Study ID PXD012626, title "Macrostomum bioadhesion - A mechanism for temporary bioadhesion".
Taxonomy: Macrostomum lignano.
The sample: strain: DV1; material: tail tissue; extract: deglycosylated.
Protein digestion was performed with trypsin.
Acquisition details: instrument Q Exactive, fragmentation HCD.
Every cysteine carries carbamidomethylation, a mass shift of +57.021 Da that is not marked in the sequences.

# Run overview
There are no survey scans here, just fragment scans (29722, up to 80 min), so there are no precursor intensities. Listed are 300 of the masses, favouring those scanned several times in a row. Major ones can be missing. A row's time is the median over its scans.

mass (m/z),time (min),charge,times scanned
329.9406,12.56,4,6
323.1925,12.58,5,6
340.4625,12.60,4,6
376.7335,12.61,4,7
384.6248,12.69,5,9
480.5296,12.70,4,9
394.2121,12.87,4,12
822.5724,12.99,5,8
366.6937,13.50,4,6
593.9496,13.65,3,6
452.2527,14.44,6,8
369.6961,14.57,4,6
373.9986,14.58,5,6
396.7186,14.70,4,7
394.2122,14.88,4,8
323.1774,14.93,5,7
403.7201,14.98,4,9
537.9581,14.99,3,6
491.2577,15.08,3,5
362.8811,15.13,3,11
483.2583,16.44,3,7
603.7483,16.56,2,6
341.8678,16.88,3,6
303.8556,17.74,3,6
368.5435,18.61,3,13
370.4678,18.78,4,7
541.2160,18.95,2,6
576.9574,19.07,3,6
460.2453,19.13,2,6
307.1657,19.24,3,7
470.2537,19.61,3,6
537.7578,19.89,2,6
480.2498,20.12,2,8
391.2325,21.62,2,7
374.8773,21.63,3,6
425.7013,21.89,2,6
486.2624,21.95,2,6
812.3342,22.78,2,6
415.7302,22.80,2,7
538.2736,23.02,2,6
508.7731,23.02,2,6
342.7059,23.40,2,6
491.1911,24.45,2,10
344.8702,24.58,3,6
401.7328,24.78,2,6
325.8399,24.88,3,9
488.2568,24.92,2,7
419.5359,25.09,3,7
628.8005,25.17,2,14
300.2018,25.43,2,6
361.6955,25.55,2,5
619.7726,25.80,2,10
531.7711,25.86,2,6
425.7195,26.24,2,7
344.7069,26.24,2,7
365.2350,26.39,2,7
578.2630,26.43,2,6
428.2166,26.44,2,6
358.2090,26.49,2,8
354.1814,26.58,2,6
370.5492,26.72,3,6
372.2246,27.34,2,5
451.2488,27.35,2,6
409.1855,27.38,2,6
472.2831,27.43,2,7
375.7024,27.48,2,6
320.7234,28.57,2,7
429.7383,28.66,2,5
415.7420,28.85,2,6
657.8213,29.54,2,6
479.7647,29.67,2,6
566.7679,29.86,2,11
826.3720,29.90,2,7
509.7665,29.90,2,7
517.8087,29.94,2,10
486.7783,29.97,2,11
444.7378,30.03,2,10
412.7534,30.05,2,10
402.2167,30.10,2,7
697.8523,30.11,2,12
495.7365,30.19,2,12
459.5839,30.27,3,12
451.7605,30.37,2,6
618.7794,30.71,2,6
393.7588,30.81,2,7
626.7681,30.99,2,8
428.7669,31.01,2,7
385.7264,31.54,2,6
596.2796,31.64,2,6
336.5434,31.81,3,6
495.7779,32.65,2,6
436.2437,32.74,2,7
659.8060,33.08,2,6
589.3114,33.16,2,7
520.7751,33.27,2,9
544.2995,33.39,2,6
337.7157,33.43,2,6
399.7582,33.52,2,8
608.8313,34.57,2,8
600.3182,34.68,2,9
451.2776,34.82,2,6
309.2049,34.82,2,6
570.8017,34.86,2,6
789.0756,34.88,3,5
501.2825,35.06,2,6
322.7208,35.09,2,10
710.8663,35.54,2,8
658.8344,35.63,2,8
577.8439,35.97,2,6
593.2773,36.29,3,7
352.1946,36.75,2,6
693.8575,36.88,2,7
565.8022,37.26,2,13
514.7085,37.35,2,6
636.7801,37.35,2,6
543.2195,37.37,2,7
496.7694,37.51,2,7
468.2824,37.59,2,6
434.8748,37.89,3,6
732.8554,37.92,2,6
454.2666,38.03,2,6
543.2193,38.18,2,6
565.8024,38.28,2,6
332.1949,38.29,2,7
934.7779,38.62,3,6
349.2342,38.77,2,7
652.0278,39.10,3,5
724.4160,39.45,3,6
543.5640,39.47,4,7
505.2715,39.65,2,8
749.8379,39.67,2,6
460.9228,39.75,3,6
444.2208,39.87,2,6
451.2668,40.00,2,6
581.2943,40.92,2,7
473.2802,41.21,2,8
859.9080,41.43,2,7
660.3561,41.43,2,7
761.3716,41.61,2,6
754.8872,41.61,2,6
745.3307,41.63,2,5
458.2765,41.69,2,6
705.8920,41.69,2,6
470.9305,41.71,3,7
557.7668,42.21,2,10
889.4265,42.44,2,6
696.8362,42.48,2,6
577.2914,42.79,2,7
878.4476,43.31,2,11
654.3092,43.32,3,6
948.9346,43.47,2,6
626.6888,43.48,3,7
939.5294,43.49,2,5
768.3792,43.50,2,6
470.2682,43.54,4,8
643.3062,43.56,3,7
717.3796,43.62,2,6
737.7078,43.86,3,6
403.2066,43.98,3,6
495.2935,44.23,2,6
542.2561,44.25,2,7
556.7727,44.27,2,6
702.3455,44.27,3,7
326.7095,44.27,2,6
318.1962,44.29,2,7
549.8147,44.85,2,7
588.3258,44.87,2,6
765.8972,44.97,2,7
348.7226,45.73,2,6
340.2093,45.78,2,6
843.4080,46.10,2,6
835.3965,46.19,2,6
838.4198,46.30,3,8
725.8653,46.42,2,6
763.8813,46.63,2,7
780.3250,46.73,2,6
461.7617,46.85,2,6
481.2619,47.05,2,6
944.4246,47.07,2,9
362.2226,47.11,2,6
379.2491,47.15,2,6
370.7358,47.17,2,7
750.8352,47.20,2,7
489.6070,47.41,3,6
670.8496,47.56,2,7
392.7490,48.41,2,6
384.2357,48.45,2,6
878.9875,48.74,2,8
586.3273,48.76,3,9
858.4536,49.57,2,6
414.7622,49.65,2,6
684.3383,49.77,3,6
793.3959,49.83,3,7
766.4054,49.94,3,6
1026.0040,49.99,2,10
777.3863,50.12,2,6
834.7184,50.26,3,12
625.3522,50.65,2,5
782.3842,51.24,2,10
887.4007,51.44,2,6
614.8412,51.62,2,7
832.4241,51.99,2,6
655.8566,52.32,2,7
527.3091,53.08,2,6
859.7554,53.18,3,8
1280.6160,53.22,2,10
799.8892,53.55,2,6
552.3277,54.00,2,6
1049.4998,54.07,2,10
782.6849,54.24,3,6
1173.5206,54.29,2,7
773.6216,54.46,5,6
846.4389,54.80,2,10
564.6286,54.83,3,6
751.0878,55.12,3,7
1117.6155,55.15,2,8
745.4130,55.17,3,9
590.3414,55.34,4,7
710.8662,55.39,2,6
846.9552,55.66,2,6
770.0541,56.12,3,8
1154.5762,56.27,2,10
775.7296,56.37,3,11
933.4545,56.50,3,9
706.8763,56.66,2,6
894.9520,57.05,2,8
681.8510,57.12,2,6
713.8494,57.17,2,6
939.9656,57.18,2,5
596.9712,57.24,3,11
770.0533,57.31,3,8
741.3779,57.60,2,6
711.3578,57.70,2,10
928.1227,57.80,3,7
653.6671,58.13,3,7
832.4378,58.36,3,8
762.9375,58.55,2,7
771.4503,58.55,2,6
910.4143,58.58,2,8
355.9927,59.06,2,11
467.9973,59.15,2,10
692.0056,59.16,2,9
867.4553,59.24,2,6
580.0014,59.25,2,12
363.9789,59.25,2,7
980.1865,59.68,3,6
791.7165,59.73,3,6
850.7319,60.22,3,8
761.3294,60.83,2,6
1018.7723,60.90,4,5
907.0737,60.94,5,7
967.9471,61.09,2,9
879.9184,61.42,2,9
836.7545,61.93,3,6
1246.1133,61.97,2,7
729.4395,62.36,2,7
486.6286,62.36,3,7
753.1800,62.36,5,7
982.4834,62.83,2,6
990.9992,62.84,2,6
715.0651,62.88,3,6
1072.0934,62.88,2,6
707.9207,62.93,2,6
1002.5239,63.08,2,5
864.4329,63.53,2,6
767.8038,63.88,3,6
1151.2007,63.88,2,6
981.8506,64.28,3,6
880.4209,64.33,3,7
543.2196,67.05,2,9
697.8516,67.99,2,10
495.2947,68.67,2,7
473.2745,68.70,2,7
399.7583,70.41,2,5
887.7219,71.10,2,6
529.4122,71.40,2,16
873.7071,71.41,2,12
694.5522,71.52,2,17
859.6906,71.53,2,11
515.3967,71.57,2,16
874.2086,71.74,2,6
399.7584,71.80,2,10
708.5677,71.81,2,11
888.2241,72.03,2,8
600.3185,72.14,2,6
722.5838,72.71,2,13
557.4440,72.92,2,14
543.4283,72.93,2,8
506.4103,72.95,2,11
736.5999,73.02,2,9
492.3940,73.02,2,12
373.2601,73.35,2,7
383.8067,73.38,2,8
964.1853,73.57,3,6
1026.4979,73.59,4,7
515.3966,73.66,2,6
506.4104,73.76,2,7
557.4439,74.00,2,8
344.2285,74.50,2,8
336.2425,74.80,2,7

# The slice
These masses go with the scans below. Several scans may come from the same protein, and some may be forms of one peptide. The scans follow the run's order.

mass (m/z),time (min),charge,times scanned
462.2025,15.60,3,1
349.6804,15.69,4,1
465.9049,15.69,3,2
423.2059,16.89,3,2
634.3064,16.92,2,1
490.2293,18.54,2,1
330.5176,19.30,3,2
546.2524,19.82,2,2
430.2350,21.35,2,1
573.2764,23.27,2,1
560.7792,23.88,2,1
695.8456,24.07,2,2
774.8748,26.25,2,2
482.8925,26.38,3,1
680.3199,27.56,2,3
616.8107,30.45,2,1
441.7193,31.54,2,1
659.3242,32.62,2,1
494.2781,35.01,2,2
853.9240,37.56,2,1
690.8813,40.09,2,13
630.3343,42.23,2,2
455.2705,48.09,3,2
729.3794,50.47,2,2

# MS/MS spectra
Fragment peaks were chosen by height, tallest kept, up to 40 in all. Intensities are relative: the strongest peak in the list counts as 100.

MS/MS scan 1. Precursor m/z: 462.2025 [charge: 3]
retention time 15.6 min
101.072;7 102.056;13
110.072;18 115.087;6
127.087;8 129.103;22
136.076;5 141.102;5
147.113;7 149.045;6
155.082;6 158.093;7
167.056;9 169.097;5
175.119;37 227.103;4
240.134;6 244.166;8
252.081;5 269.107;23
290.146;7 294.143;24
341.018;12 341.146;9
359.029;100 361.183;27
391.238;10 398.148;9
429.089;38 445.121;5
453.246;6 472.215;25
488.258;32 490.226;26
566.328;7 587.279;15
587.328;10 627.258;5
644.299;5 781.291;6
Putative peptide: MHETAGNGPEADR, probability 99%
From: JmjC domain-containing protein (BOX15_Mlig029500g1, A0A267FL02)
Peak annotations: 102.056 is imm(E), 110.072 is imm(H), 158.093 is y1-NH3, 175.119 is y1, 269.107 is b2, 290.146 is y2, 294.143 is y5++, 361.183 is y3, 398.148 is b3, 472.215 is y4-H2O, 490.226 is y4, 587.279 is y5, 627.258 is b6, 644.299 is y6, 781.291 is b8-NH3

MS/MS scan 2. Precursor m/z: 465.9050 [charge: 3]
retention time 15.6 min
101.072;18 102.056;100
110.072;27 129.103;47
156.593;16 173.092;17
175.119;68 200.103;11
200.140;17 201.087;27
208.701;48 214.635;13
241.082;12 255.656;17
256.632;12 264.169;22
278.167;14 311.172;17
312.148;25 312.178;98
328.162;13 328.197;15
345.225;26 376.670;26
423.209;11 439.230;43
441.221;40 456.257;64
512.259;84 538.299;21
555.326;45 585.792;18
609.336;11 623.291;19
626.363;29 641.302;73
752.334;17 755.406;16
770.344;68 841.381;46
Putative peptide: KAQQVAEEAEHR, probability 99%
From: Paramyosin (BOX15_Mlig033095g1, A0A267DTS1)
Peak annotations: 101.072 is imm(Q), 102.056 is imm(E), 110.072 is imm(H), 156.593 is y2++, 173.092 is internal AE-CO, 175.119 is y1, 200.103 is internal AQ, 200.140 is b2, 201.087 is internal AE, 256.632 is y4++, 278.167 is b5++, 311.172 is b3-NH3, 312.148 is y5-H2O++, 312.178 is y2, 328.162 is internal AQQ, 328.197 is b3, 376.670 is y6-H2O++, 423.209 is y3-H2O, 439.230 is b4-NH3, 441.221 is y3, 456.257 is b4, 512.259 is y4, 538.299 is b5-NH3, 555.326 is b5, 609.336 is b6-NH3, 623.291 is y5-H2O, 626.363 is b6, 641.302 is y5, 752.334 is y6-H2O, 755.406 is b7, 770.344 is y6, 841.381 is y7

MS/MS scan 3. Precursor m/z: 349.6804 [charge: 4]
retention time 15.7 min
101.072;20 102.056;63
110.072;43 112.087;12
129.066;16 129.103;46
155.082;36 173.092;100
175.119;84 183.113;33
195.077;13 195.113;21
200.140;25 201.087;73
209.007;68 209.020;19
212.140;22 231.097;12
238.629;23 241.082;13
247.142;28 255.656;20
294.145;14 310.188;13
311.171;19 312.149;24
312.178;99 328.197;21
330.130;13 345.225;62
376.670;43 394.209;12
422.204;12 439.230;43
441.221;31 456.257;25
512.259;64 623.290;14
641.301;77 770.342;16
The same neutral mass as scan 2, at another charge and at about the same time. The peaks in common include that scan's b3, b4, y1, y2, y3, y4, y5 and y6.
Putative peptide: KAQQVAEEAEHR, probability 99%
From: Paramyosin (BOX15_Mlig033095g1, A0A267DTS1)
Peak annotations: 101.072 is imm(Q), 102.056 is imm(E), 110.072 is imm(H), 112.087 is imm(R-NH3), 173.092 is internal AE-CO, 175.119 is y1, 183.113 is b2-NH3, 200.140 is b2, 201.087 is internal AE, 310.188 is b3-H2O, 311.171 is b3-NH3, 312.149 is y5-H2O++, 312.178 is y2, 328.197 is b3, 330.130 is internal AEE, 376.670 is y6-H2O++, 439.230 is b4-NH3, 441.221 is y3, 456.257 is b4, 512.259 is y4, 623.290 is y5-H2O, 641.301 is y5, 770.342 is y6

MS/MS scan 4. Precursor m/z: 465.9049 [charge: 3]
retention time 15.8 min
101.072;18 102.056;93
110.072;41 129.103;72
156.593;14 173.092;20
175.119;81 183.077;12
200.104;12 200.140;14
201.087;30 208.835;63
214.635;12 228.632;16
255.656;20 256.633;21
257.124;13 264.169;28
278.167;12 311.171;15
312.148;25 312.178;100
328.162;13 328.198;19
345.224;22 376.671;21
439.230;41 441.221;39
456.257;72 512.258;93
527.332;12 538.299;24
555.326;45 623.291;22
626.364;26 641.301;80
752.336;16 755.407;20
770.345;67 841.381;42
The same precursor as scan 2 and at about the same time. The peaks in common include scan 2's y2, y2++, y3, y4, y4++, y5, y6 and y7.
Putative peptide: KAQQVAEEAEHR, probability 99%
From: Paramyosin (BOX15_Mlig033095g1, A0A267DTS1)
Peak annotations: 101.072 is imm(Q), 102.056 is imm(E), 110.072 is imm(H), 156.593 is y2++, 173.092 is internal AE-CO, 175.119 is y1, 183.077 is internal AE-H2O, 200.104 is internal AQ, 200.140 is b2, 201.087 is internal AE, 228.632 is b4++, 256.633 is y4++, 257.124 is internal QQ, 278.167 is b5++, 311.171 is b3-NH3, 312.148 is y5-H2O++, 312.178 is y2, 328.162 is internal AQQ, 328.198 is b3, 376.671 is y6-H2O++, 439.230 is b4-NH3, 441.221 is y3, 456.257 is b4, 512.258 is y4, 527.332 is a5, 538.299 is b5-NH3, 555.326 is b5, 623.291 is y5-H2O, 626.364 is b6, 641.301 is y5, 752.336 is y6-H2O, 755.407 is b7, 770.345 is y6, 841.381 is y7

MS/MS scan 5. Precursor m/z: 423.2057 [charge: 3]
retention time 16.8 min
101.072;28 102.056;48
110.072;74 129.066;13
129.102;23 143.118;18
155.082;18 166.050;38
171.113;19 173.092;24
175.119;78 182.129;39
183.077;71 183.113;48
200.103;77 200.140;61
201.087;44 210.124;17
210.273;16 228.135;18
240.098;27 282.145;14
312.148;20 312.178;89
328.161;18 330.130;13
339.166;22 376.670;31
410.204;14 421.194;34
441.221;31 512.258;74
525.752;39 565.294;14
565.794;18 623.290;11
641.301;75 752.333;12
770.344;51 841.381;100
Relative to scan 3, this peptide measures about 128.10 Da lighter. The peaks in common include that scan's y1, y2, y3, y4, y5 and y6. Moved by the same mass: scan 3's b3 to 200.103 (b2 here), b4 to 328.161 (b3 here).
Putative peptide: AQQVAEEAEHR, probability 99%
From: Paramyosin (BOX15_Mlig033095g1, A0A267DTS1)
Peak annotations: 101.072 is imm(Q), 102.056 is imm(E), 110.072 is imm(H), 143.118 is internal VA-CO, 171.113 is internal VA, 173.092 is internal AE-CO, 175.119 is y1, 183.077 is b2-NH3, 200.103 is b2, 200.140 is internal QV-CO, 201.087 is internal AE, 228.135 is internal QV, 312.148 is y5-H2O++, 312.178 is y2, 328.161 is b3, 330.130 is internal AEE, 376.670 is y6-H2O++, 410.204 is b4-NH3, 421.194 is y7++, 441.221 is y3, 512.258 is y4, 525.752 is y9-H2O++, 623.290 is y5-H2O, 641.301 is y5, 752.333 is y6-H2O, 770.344 is y6, 841.381 is y7

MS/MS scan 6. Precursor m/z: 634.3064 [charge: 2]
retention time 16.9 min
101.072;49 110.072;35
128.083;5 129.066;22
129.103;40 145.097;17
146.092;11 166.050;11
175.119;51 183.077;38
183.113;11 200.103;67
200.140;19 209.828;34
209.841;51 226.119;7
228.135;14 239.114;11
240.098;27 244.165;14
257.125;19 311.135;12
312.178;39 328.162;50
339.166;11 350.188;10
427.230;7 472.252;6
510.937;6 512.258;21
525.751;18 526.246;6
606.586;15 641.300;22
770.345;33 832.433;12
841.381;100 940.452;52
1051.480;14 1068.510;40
The same neutral mass as scan 5, in a different charge state and at about the same time. Recurring here: that scan's b2, b3, y1, y2, y4, y5, y6 and y7.
Putative peptide: AQQVAEEAEHR, probability 99%
From: Paramyosin (BOX15_Mlig033095g1, A0A267DTS1)
Peak annotations: 101.072 is imm(Q), 110.072 is imm(H), 175.119 is y1, 183.077 is b2-NH3, 200.103 is b2, 200.140 is internal QV-CO, 228.135 is internal QV, 257.125 is internal QQ, 311.135 is b3-NH3, 312.178 is y2, 328.162 is b3, 427.230 is b4, 512.258 is y4, 525.751 is y9-H2O++, 526.246 is y9-NH3++, 641.300 is y5, 770.345 is y6, 841.381 is y7, 940.452 is y8, 1051.480 is y9-NH3, 1068.510 is y9

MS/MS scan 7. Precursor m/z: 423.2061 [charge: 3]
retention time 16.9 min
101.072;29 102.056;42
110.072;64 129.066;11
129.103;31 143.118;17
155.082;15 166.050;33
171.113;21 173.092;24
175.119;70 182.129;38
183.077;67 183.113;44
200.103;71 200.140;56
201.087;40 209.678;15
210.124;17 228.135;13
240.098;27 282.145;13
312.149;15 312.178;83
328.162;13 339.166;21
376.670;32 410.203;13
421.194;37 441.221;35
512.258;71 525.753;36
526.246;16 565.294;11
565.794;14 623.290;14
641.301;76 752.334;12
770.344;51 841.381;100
The same precursor as scan 5 and at about the same time. The peaks in common include scan 5's y1, y2, y3, y4, y5, y6, y7 and y7++.
Putative peptide: AQQVAEEAEHR, probability 99%
From: Paramyosin (BOX15_Mlig033095g1, A0A267DTS1)
Peak annotations: 101.072 is imm(Q), 102.056 is imm(E), 110.072 is imm(H), 143.118 is internal VA-CO, 171.113 is internal VA, 173.092 is internal AE-CO, 175.119 is y1, 183.077 is b2-NH3, 200.103 is b2, 200.140 is internal QV-CO, 201.087 is internal AE, 228.135 is internal QV, 312.149 is y5-H2O++, 312.178 is y2, 328.162 is b3, 376.670 is y6-H2O++, 410.203 is b4-NH3, 421.194 is y7++, 441.221 is y3, 512.258 is y4, 525.753 is y9-H2O++, 526.246 is y9-NH3++, 623.290 is y5-H2O, 641.301 is y5, 752.334 is y6-H2O, 770.344 is y6, 841.381 is y7

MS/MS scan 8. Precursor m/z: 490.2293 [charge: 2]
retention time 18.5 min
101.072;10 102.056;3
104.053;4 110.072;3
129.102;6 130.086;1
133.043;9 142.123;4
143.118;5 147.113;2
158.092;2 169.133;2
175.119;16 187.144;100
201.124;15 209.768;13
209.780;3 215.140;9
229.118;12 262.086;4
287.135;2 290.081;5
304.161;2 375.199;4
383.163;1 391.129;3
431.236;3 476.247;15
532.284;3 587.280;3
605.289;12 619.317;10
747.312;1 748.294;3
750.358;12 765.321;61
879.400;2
Putative peptide: TICETAER, probability 99%
From: Paramyosin (BOX15_Mlig033095g1, A0A267DTS1)
Peak annotations: 102.056 is imm(E), 133.043 is imm(C(cam)), 158.092 is y1-NH3, 175.119 is y1, 187.144 is a2, 215.140 is b2, 262.086 is internal CE-CO, 287.135 is y2-NH3, 290.081 is internal CE, 304.161 is y2, 375.199 is y3, 383.163 is y6++, 391.129 is internal CET, 476.247 is y4, 587.280 is y5-H2O, 605.289 is y5, 747.312 is y6-H2O, 748.294 is y6-NH3, 765.321 is y6

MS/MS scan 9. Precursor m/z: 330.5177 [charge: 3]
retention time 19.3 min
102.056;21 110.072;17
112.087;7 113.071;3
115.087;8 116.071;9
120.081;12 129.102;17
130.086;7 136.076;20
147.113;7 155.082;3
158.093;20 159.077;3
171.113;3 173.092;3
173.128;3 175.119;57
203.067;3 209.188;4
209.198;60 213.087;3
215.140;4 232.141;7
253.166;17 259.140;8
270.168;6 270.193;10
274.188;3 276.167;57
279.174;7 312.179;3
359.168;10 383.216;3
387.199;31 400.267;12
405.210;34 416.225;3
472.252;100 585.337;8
Putative peptide: LRSDLETR, probability 99%
From: Paramyosin (BOX15_Mlig033095g1, A0A267DTS1)
Peak annotations: 102.056 is imm(E), 112.087 is imm(R-NH3), 158.093 is y1-NH3, 175.119 is y1, 203.067 is internal SD, 253.166 is b2-NH3, 259.140 is y2-NH3, 270.193 is b2, 276.167 is y2, 359.168 is internal RSD, 387.199 is y3-H2O, 405.210 is y3, 472.252 is b4, 585.337 is b5

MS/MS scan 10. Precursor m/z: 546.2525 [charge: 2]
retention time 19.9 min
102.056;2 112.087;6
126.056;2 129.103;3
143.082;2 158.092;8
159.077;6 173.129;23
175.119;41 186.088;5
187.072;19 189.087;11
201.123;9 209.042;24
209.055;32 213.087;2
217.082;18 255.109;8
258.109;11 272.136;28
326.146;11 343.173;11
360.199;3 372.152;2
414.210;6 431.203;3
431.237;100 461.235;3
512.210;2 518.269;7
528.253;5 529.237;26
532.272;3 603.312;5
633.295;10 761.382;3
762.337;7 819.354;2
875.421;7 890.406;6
Putative peptide: SELEDAQSGR, probability 95%
From: Paramyosin (BOX15_Mlig033095g1, A0A267DTS1)
Peak annotations: 102.056 is imm(E), 112.087 is imm(R-NH3), 158.092 is y1-NH3, 175.119 is y1, 189.087 is a2, 217.082 is b2, 518.269 is y5, 633.295 is y6, 762.337 is y7, 875.421 is y8

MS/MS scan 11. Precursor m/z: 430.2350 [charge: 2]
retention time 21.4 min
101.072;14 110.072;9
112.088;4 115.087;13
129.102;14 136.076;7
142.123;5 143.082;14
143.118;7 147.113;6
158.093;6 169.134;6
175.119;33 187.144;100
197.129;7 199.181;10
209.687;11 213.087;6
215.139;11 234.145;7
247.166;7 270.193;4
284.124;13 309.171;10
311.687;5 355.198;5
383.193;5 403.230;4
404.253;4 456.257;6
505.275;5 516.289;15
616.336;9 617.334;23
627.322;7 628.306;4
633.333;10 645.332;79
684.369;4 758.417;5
Putative peptide: TIENNIR, probability 98%
From: JmjC domain-containing protein (BOX15_Mlig029500g1, A0A267FL02)
Peak annotations: 112.088 is imm(R-NH3), 158.093 is y1-NH3, 175.119 is y1, 187.144 is a2, 197.129 is b2-H2O, 215.139 is b2, 270.193 is y2-H2O, 516.289 is y4, 627.322 is y5-H2O, 628.306 is y5-NH3, 645.332 is y5, 758.417 is y6

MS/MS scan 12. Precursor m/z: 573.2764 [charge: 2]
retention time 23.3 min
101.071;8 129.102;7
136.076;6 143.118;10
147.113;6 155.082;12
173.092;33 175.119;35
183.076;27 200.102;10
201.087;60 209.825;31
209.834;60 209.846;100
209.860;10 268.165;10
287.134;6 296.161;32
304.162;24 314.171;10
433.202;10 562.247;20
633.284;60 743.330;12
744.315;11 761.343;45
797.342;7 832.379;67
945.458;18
Putative peptide: EALAQAEEER, probability 99%
From: Paramyosin (BOX15_Mlig033095g1, A0A267DTS1)
Peak annotations: 101.071 is imm(Q), 173.092 is a2, 175.119 is y1, 183.076 is b2-H2O, 200.102 is internal AQ, 201.087 is b2, 287.134 is y2-NH3, 296.161 is b3-H2O, 304.162 is y2, 314.171 is b3, 433.202 is y3, 562.247 is y4, 633.284 is y5, 743.330 is y6-H2O, 744.315 is y6-NH3, 761.343 is y6, 832.379 is y7, 945.458 is y8

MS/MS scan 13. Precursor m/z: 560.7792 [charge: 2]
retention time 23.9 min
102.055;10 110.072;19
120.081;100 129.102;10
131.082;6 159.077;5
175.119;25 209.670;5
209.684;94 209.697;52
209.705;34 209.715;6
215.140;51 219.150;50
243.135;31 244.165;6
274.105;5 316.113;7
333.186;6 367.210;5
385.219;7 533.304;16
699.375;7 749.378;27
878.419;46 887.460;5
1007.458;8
Putative peptide: LEESESLASR, probability 99%
From: Paramyosin (BOX15_Mlig033095g1, A0A267DTS1)
Peak annotations: 102.055 is imm(E), 175.119 is y1, 215.140 is a2, 243.135 is b2, 333.186 is y3, 533.304 is y5, 749.378 is y7, 878.419 is y8, 1007.458 is y9

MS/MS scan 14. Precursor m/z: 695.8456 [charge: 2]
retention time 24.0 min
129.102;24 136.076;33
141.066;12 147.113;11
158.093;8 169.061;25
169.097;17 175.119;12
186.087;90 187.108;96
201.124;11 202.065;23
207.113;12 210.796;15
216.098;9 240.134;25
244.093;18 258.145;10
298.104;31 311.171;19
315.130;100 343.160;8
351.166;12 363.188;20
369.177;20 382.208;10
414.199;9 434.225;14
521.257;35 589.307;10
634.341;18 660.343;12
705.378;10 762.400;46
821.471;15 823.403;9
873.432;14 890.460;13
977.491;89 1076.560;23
Putative peptide: ANEVSQGALSASEK, probability 99%
From: Paramyosin (BOX15_Mlig033095g1, A0A267DTS1)
Peak annotations: 129.102 is y1-H2O, 147.113 is y1, 158.093 is a2, 169.061 is b2-NH3, 169.097 is internal VS-H2O, 186.087 is b2, 187.108 is internal VS, 201.124 is internal LS, 216.098 is internal SQ, 244.093 is internal NE, 258.145 is y2-H2O, 298.104 is b3-NH3, 315.130 is b3, 343.160 is internal NEV, 363.188 is y3, 414.199 is b4, 434.225 is y4, 521.257 is y5, 634.341 is y6, 705.378 is y7, 762.400 is y8, 873.432 is y9-NH3, 890.460 is y9, 977.491 is y10, 1076.560 is y11

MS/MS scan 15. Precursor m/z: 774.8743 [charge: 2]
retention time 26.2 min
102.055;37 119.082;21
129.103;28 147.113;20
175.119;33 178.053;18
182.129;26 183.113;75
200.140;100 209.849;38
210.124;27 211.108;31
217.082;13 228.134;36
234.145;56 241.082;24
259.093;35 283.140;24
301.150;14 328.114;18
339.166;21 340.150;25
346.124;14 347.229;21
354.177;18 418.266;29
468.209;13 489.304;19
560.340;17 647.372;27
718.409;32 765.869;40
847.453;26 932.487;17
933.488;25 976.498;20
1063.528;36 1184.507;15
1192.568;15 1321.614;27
Putative peptide: QVEESEEASAAAISK, probability 99%
From: Paramyosin (BOX15_Mlig033095g1, A0A267DTS1)
Peak annotations: 102.055 is imm(E), 129.103 is y1-H2O, 147.113 is y1, 200.140 is a2, 210.124 is b2-H2O, 211.108 is b2-NH3, 217.082 is internal ES, 228.134 is b2, 234.145 is y2, 241.082 is internal EE-H2O, 259.093 is internal EE, 301.150 is internal ASAA, 328.114 is internal EES-H2O, 339.166 is b3-H2O, 340.150 is b3-NH3, 346.124 is internal EES, 347.229 is y3, 418.266 is y4, 468.209 is b4-H2O, 489.304 is y5, 560.340 is y6, 647.372 is y7, 718.409 is y8, 765.869 is precursor-H2O++, 847.453 is y9, 976.498 is y10, 1063.528 is y11, 1184.507 is b12-H2O, 1192.568 is y12, 1321.614 is y13

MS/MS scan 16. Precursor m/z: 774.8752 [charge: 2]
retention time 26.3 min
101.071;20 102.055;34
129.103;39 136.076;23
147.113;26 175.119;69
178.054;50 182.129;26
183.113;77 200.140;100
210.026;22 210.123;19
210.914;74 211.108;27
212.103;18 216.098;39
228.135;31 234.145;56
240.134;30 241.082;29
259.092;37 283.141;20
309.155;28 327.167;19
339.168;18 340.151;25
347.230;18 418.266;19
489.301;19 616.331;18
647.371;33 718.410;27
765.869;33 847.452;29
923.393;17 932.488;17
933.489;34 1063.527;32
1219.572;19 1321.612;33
The same precursor as scan 15 and at about the same time. Shared peaks include scan 15's y3, y4, y5, y7, y8, y9, y11 and y13.
Putative peptide: QVEESEEASAAAISK, probability 99%
From: Paramyosin (BOX15_Mlig033095g1, A0A267DTS1)
Peak annotations: 101.071 is a1, 102.055 is imm(E), 129.103 is y1-H2O, 147.113 is y1, 200.140 is a2, 210.123 is b2-H2O, 211.108 is b2-NH3, 228.135 is b2, 234.145 is y2, 241.082 is internal EE-H2O, 259.092 is internal EE, 339.168 is b3-H2O, 340.151 is b3-NH3, 347.230 is y3, 418.266 is y4, 489.301 is y5, 647.371 is y7, 718.410 is y8, 765.869 is precursor-H2O++, 847.452 is y9, 1063.527 is y11, 1321.612 is y13

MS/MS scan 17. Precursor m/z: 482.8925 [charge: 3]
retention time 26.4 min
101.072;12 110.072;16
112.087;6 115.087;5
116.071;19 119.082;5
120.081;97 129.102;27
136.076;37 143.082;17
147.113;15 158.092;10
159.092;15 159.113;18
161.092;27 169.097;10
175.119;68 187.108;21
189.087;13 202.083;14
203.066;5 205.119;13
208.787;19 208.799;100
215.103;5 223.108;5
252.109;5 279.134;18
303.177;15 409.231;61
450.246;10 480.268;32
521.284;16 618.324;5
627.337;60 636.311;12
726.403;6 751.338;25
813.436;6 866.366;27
Putative peptide: TSNSDESVFAPHR, probability 99%
From: JmjC domain-containing protein (BOX15_Mlig029500g1, A0A267FL02)
Peak annotations: 110.072 is imm(H), 112.087 is imm(R-NH3), 120.081 is imm(F), 158.092 is y1-NH3, 159.113 is internal SV-CO, 161.092 is a2, 169.097 is internal AP, 175.119 is y1, 187.108 is internal SV, 189.087 is b2, 202.083 is internal SN, 203.066 is internal SD, 205.119 is y3++, 409.231 is y3, 480.268 is y4, 627.337 is y5, 726.403 is y6, 813.436 is y7

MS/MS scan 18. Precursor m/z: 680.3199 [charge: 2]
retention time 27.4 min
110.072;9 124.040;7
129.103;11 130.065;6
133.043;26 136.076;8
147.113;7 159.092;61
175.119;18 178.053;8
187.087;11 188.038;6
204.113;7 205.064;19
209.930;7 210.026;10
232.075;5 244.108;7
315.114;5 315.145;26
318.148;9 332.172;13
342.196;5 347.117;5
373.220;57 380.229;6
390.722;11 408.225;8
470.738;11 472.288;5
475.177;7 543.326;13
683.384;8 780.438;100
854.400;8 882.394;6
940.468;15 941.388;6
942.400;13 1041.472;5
Putative peptide: no confident match

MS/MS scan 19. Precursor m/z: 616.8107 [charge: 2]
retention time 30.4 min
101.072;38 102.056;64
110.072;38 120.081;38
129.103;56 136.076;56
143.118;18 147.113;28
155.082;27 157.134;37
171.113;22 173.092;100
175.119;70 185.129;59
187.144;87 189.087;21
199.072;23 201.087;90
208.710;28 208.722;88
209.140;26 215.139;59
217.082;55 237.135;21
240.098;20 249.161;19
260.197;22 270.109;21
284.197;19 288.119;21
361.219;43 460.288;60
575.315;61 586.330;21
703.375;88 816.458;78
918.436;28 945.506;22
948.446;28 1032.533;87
Putative peptide: AESELQDVSVR, probability 99%
From: Paramyosin (BOX15_Mlig033095g1, A0A267DTS1)
Peak annotations: 101.072 is imm(Q), 102.056 is imm(E), 173.092 is a2, 175.119 is y1, 189.087 is internal ES-CO, 199.072 is internal ES-H2O, 201.087 is b2, 217.082 is internal ES, 270.109 is b3-H2O, 288.119 is b3, 361.219 is y3, 460.288 is y4, 575.315 is y5, 703.375 is y6, 816.458 is y7, 945.506 is y8, 1032.533 is y9

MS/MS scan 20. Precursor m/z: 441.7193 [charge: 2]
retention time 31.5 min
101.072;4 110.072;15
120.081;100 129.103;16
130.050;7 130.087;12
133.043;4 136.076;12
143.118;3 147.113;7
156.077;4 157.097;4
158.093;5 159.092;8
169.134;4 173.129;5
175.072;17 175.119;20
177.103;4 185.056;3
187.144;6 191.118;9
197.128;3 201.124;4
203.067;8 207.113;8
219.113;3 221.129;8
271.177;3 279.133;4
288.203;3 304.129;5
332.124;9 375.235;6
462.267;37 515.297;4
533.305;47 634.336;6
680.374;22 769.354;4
Putative peptide: DSFASSLR, probability 98%
From: Paramyosin (BOX15_Mlig033095g1, A0A267DTS1)
Peak annotations: 120.081 is imm(F), 158.093 is y1-NH3, 173.129 is internal SL-CO, 175.072 is a2, 175.119 is y1, 185.056 is b2-H2O, 191.118 is internal FA-CO, 201.124 is internal SL, 203.067 is b2, 219.113 is internal FA, 271.177 is y2-NH3, 288.203 is y2, 332.124 is b3-H2O, 375.235 is y3, 462.267 is y4, 515.297 is y5-H2O, 533.305 is y5, 680.374 is y6

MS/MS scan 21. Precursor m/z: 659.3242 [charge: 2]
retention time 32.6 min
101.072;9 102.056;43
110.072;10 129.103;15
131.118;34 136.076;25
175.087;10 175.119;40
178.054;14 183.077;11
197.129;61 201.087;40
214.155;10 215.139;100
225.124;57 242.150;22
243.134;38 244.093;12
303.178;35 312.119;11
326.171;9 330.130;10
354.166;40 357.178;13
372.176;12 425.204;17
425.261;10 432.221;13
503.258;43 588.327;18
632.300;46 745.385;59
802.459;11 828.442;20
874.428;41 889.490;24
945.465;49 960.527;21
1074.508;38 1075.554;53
Putative peptide: ELEAELEAEQR as its M+1 isotope, probability 99%
From: Paramyosin (BOX15_Mlig033095g1, A0A267DTS1)
Peak annotations: 101.072 is imm(Q), 102.056 is a1, 175.119 is y1, 183.077 is internal EA-H2O, 201.087 is internal EA, 215.139 is a2, 225.124 is b2-H2O, 243.134 is b2, 303.178 is y2, 312.119 is internal EAE-H2O, 330.130 is internal EAE, 354.166 is b3-H2O, 372.176 is b3, 425.204 is b4-H2O, 432.221 is y3, 503.258 is y4, 632.300 is y5, 745.385 is y6, 874.428 is y7, 945.465 is y8, 1074.508 is y9

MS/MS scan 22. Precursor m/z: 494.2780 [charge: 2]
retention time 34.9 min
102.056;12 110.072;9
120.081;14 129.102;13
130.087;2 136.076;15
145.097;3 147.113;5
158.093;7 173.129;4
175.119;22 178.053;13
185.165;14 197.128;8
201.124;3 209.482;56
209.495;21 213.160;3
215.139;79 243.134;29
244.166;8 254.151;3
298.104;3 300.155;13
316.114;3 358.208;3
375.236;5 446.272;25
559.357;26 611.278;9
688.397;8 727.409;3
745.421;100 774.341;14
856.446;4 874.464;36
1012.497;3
Putative peptide: LEGELASLR, probability 99%
From: Paramyosin (BOX15_Mlig033095g1, A0A267DTS1)
Peak annotations: 102.056 is imm(E), 158.093 is y1-NH3, 173.129 is internal SL-CO, 175.119 is y1, 201.124 is internal SL, 215.139 is a2, 243.134 is b2, 298.104 is internal EGE-H2O, 300.155 is b3, 316.114 is internal EGE, 358.208 is y3-NH3, 375.236 is y3, 446.272 is y4, 559.357 is y5, 688.397 is y6, 727.409 is y7-H2O, 745.421 is y7, 856.446 is y8-H2O, 874.464 is y8

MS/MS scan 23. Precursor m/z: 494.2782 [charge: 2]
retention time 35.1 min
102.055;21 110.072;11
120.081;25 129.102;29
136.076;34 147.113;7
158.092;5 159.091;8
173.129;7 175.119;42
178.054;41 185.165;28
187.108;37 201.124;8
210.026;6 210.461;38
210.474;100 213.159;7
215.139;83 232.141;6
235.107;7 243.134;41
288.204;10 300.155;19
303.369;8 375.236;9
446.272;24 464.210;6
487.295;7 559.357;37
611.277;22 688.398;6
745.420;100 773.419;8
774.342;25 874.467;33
Same precursor as scan 22 and at about the same time. Recurring here: scan 22's b3, y1, y3, y4, y5, y6, y7 and y8.
Putative peptide: LEGELASLR, probability 99%
From: Paramyosin (BOX15_Mlig033095g1, A0A267DTS1)
Peak annotations: 102.055 is imm(E), 158.092 is y1-NH3, 173.129 is internal SL-CO, 175.119 is y1, 201.124 is internal SL, 215.139 is a2, 243.134 is b2, 288.204 is y2, 300.155 is b3, 375.236 is y3, 446.272 is y4, 559.357 is y5, 688.398 is y6, 745.420 is y7, 874.467 is y8

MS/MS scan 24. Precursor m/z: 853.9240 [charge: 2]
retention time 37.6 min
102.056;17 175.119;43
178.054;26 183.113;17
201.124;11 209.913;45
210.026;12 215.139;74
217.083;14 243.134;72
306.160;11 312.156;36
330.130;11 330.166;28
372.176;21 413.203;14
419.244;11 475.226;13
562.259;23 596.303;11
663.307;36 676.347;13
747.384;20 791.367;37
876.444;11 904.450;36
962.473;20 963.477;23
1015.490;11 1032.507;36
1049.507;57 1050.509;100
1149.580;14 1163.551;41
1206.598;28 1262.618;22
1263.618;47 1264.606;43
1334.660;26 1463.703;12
Putative peptide: ISELTMQLQTSGNER, probability 99%
From: Paramyosin (BOX15_Mlig033095g1, A0A267DTS1)
Peak annotations: 102.056 is imm(E), 175.119 is y1, 183.113 is b2-H2O, 201.124 is b2, 312.156 is b3-H2O, 330.166 is b3, 475.226 is y4, 562.259 is y5, 663.307 is y6, 791.367 is y7, 904.450 is y8, 1015.490 is y9-NH3, 1032.507 is y9, 1163.551 is y10, 1264.606 is y11
Further peaks fit a co-eluting peptide: LEEAGGVSSQAQELMR (2+, m/z 852.92): 243.134 is b2, 306.160 is y2, 372.176 is b3, 419.244 is y3, 676.347 is y5, 747.384 is y6, 962.473 is y8, 1049.507 is y9, 1262.618 is y12

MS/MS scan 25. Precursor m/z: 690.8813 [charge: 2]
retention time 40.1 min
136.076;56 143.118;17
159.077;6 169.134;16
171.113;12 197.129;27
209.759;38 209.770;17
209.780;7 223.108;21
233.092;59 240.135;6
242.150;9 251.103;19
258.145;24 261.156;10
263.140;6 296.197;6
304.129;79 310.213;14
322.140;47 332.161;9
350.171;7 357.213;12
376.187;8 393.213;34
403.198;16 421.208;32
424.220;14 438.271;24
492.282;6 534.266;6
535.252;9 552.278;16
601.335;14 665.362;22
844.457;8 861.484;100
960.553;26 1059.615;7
Putative peptide: none found

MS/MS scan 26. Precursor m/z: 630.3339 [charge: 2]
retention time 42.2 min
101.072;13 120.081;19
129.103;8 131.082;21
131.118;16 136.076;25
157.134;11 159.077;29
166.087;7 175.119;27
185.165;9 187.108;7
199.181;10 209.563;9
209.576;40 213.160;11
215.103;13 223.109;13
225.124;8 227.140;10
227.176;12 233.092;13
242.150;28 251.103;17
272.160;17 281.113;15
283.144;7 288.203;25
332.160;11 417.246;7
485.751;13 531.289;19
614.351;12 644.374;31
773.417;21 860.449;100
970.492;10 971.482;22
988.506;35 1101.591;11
Putative peptide: SALQSELNELR, probability 99%
From: Paramyosin (BOX15_Mlig033095g1, A0A267DTS1)
Peak annotations: 101.072 is imm(Q), 131.082 is a2, 159.077 is b2, 175.119 is y1, 242.150 is internal LQ, 272.160 is b3, 288.203 is y2, 417.246 is y3, 485.751 is y8-H2O++, 531.289 is y4, 644.374 is y5, 773.417 is y6, 860.449 is y7, 970.492 is y8-H2O, 971.482 is y8-NH3, 988.506 is y8, 1101.591 is y9

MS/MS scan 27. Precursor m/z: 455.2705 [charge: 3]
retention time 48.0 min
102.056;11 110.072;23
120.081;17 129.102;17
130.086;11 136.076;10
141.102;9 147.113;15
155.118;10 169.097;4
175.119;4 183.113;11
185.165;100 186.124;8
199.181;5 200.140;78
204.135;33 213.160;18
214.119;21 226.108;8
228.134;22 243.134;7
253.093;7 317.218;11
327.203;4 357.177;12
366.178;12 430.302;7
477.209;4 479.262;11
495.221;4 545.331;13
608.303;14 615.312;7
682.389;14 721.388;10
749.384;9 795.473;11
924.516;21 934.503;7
Putative peptide: LVNIELHDLLGK, probability 99%
From: Paramyosin (BOX15_Mlig033095g1, A0A267DTS1)
Peak annotations: 102.056 is imm(E), 110.072 is imm(H), 129.102 is y1-H2O, 130.086 is y1-NH3, 147.113 is y1, 185.165 is a2, 186.124 is y2-H2O, 200.140 is internal NI-CO, 204.135 is y2, 213.160 is b2, 214.119 is internal VN, 228.134 is internal NI, 243.134 is internal IE, 253.093 is internal HD, 317.218 is y3, 327.203 is b3, 357.177 is internal NIE, 366.178 is internal LHD, 430.302 is y4, 479.262 is internal LHDL, 495.221 is internal ELHD, 545.331 is y5, 682.389 is y6, 795.473 is y7, 924.516 is y8, 934.503 is b8

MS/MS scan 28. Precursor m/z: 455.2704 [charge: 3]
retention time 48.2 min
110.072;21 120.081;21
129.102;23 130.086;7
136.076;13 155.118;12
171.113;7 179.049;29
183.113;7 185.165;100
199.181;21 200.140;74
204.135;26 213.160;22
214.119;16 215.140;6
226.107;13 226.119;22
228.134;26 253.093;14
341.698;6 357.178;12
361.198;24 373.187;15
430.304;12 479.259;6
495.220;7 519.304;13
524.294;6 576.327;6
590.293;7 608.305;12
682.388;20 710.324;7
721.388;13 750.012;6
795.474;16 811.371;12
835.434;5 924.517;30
The same precursor as scan 27 and at about the same time. Recurring here: scan 27's b2, y2, y4, y6, y7 and y8.
Putative peptide: LVNIELHDLLGK, probability 99%
From: Paramyosin (BOX15_Mlig033095g1, A0A267DTS1)
Peak annotations: 110.072 is imm(H), 129.102 is y1-H2O, 130.086 is y1-NH3, 185.165 is a2, 204.135 is y2, 213.160 is b2, 341.698 is y6++, 357.178 is internal NIE, 430.304 is y4, 479.259 is internal LHDL, 495.220 is internal ELHD, 519.304 is y9++, 524.294 is b9++, 576.327 is y10++, 682.388 is y6, 795.474 is y7, 924.517 is y8

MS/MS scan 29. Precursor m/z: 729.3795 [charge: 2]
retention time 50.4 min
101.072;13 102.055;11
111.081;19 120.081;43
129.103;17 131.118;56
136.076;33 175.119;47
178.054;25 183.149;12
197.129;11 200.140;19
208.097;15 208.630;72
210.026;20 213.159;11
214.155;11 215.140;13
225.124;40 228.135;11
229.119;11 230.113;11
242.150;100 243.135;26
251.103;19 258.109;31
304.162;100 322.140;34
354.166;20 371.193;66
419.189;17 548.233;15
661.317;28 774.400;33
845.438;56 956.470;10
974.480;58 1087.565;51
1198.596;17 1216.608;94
Putative peptide: IQELEALLEDER, probability 99%
From: Paramyosin (BOX15_Mlig033095g1, A0A267DTS1)
Peak annotations: 101.072 is imm(Q), 102.055 is imm(E), 175.119 is y1, 214.155 is a2, 215.140 is internal EL-CO, 225.124 is b2-NH3, 230.113 is internal QE-CO, 242.150 is b2, 243.135 is internal EL, 258.109 is internal QE, 304.162 is y2, 354.166 is b3-NH3, 371.193 is b3, 419.189 is y3, 548.233 is y4, 661.317 is y5, 774.400 is y6, 845.438 is y7, 956.470 is y8-H2O, 974.480 is y8, 1087.565 is y9, 1198.596 is y10-H2O, 1216.608 is y10

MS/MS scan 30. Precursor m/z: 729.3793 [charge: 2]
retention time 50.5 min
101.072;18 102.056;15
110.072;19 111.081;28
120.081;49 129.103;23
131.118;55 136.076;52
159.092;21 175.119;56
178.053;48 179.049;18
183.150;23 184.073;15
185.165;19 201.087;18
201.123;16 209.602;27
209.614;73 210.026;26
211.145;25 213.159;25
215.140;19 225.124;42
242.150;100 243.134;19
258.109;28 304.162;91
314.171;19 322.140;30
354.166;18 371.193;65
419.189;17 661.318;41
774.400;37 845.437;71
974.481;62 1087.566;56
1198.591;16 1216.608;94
Same precursor as scan 29 and at about the same time. Recurring here: scan 29's y2, y3, y5, y6, y7, y8, y9 and y10.
Putative peptide: IQELEALLEDER, probability 99%
From: Paramyosin (BOX15_Mlig033095g1, A0A267DTS1)
Peak annotations: 101.072 is imm(Q), 102.056 is imm(E), 175.119 is y1, 201.087 is internal EA, 215.140 is internal EL-CO, 225.124 is b2-NH3, 242.150 is b2, 243.134 is internal EL, 258.109 is internal QE, 304.162 is y2, 314.171 is internal LEA, 354.166 is b3-NH3, 371.193 is b3, 419.189 is y3, 661.318 is y5, 774.400 is y6, 845.437 is y7, 974.481 is y8, 1087.566 is y9, 1198.591 is y10-H2O, 1216.608 is y10

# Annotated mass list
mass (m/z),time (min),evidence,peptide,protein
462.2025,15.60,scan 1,MHETAGNGPEADR,JmjC domain-containing protein (A0A267FL02)
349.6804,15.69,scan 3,KAQQVAEEAEHR,Paramyosin (A0A267DTS1)
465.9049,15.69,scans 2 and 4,KAQQVAEEAEHR,Paramyosin (A0A267DTS1)
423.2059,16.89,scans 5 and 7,AQQVAEEAEHR,Paramyosin (A0A267DTS1)
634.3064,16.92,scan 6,AQQVAEEAEHR,Paramyosin (A0A267DTS1)
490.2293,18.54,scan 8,TICETAER,Paramyosin (A0A267DTS1)
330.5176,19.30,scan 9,LRSDLETR,Paramyosin (A0A267DTS1)
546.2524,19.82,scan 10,SELEDAQSGR,Paramyosin (A0A267DTS1)
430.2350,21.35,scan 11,TIENNIR,JmjC domain-containing protein (A0A267FL02)
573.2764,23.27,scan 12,EALAQAEEER,Paramyosin (A0A267DTS1)
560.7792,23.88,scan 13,LEESESLASR,Paramyosin (A0A267DTS1)
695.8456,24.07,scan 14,ANEVSQGALSASEK,Paramyosin (A0A267DTS1)
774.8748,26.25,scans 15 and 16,QVEESEEASAAAISK,Paramyosin (A0A267DTS1)
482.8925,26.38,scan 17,TSNSDESVFAPHR,JmjC domain-containing protein (A0A267FL02)
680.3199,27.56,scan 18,unassigned,-
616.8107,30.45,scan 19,AESELQDVSVR,Paramyosin (A0A267DTS1)
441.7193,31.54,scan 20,DSFASSLR,Paramyosin (A0A267DTS1)
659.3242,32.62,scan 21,ELEAELEAEQR as its M+1 isotope,Paramyosin (A0A267DTS1)
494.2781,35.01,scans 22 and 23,LEGELASLR,Paramyosin (A0A267DTS1)
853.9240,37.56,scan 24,ISELTMQLQTSGNER,Paramyosin (A0A267DTS1)
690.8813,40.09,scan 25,unassigned,-
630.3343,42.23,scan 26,SALQSELNELR,Paramyosin (A0A267DTS1)
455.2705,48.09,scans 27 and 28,LVNIELHDLLGK,Paramyosin (A0A267DTS1)
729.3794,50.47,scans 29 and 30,IQELEALLEDER,Paramyosin (A0A267DTS1)

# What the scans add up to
- Scans 1, 11 and 17: 3 peptides of JmjC domain-containing protein (BOX15_Mlig029500g1, A0A267FL02). These scans cover residues 298-304, 395-407 and 414-426 of its 462 residues.
- Scans 2, 3, 4, 5, 6, 7, 8, 9, 10, 12, 13, 14, 15, 16, 19, 20, 21, 22, 23, 24, 26, 27, 28, 29 and 30: 17 peptides of Paramyosin (BOX15_Mlig033095g1, A0A267DTS1). These scans cover residues 475-482, 505-512, 588-599, 601-614, 617-635, 640-665, 668-686, 735-744, 759-769, 787-808, 819-833 and 836-847 of its 894 residues.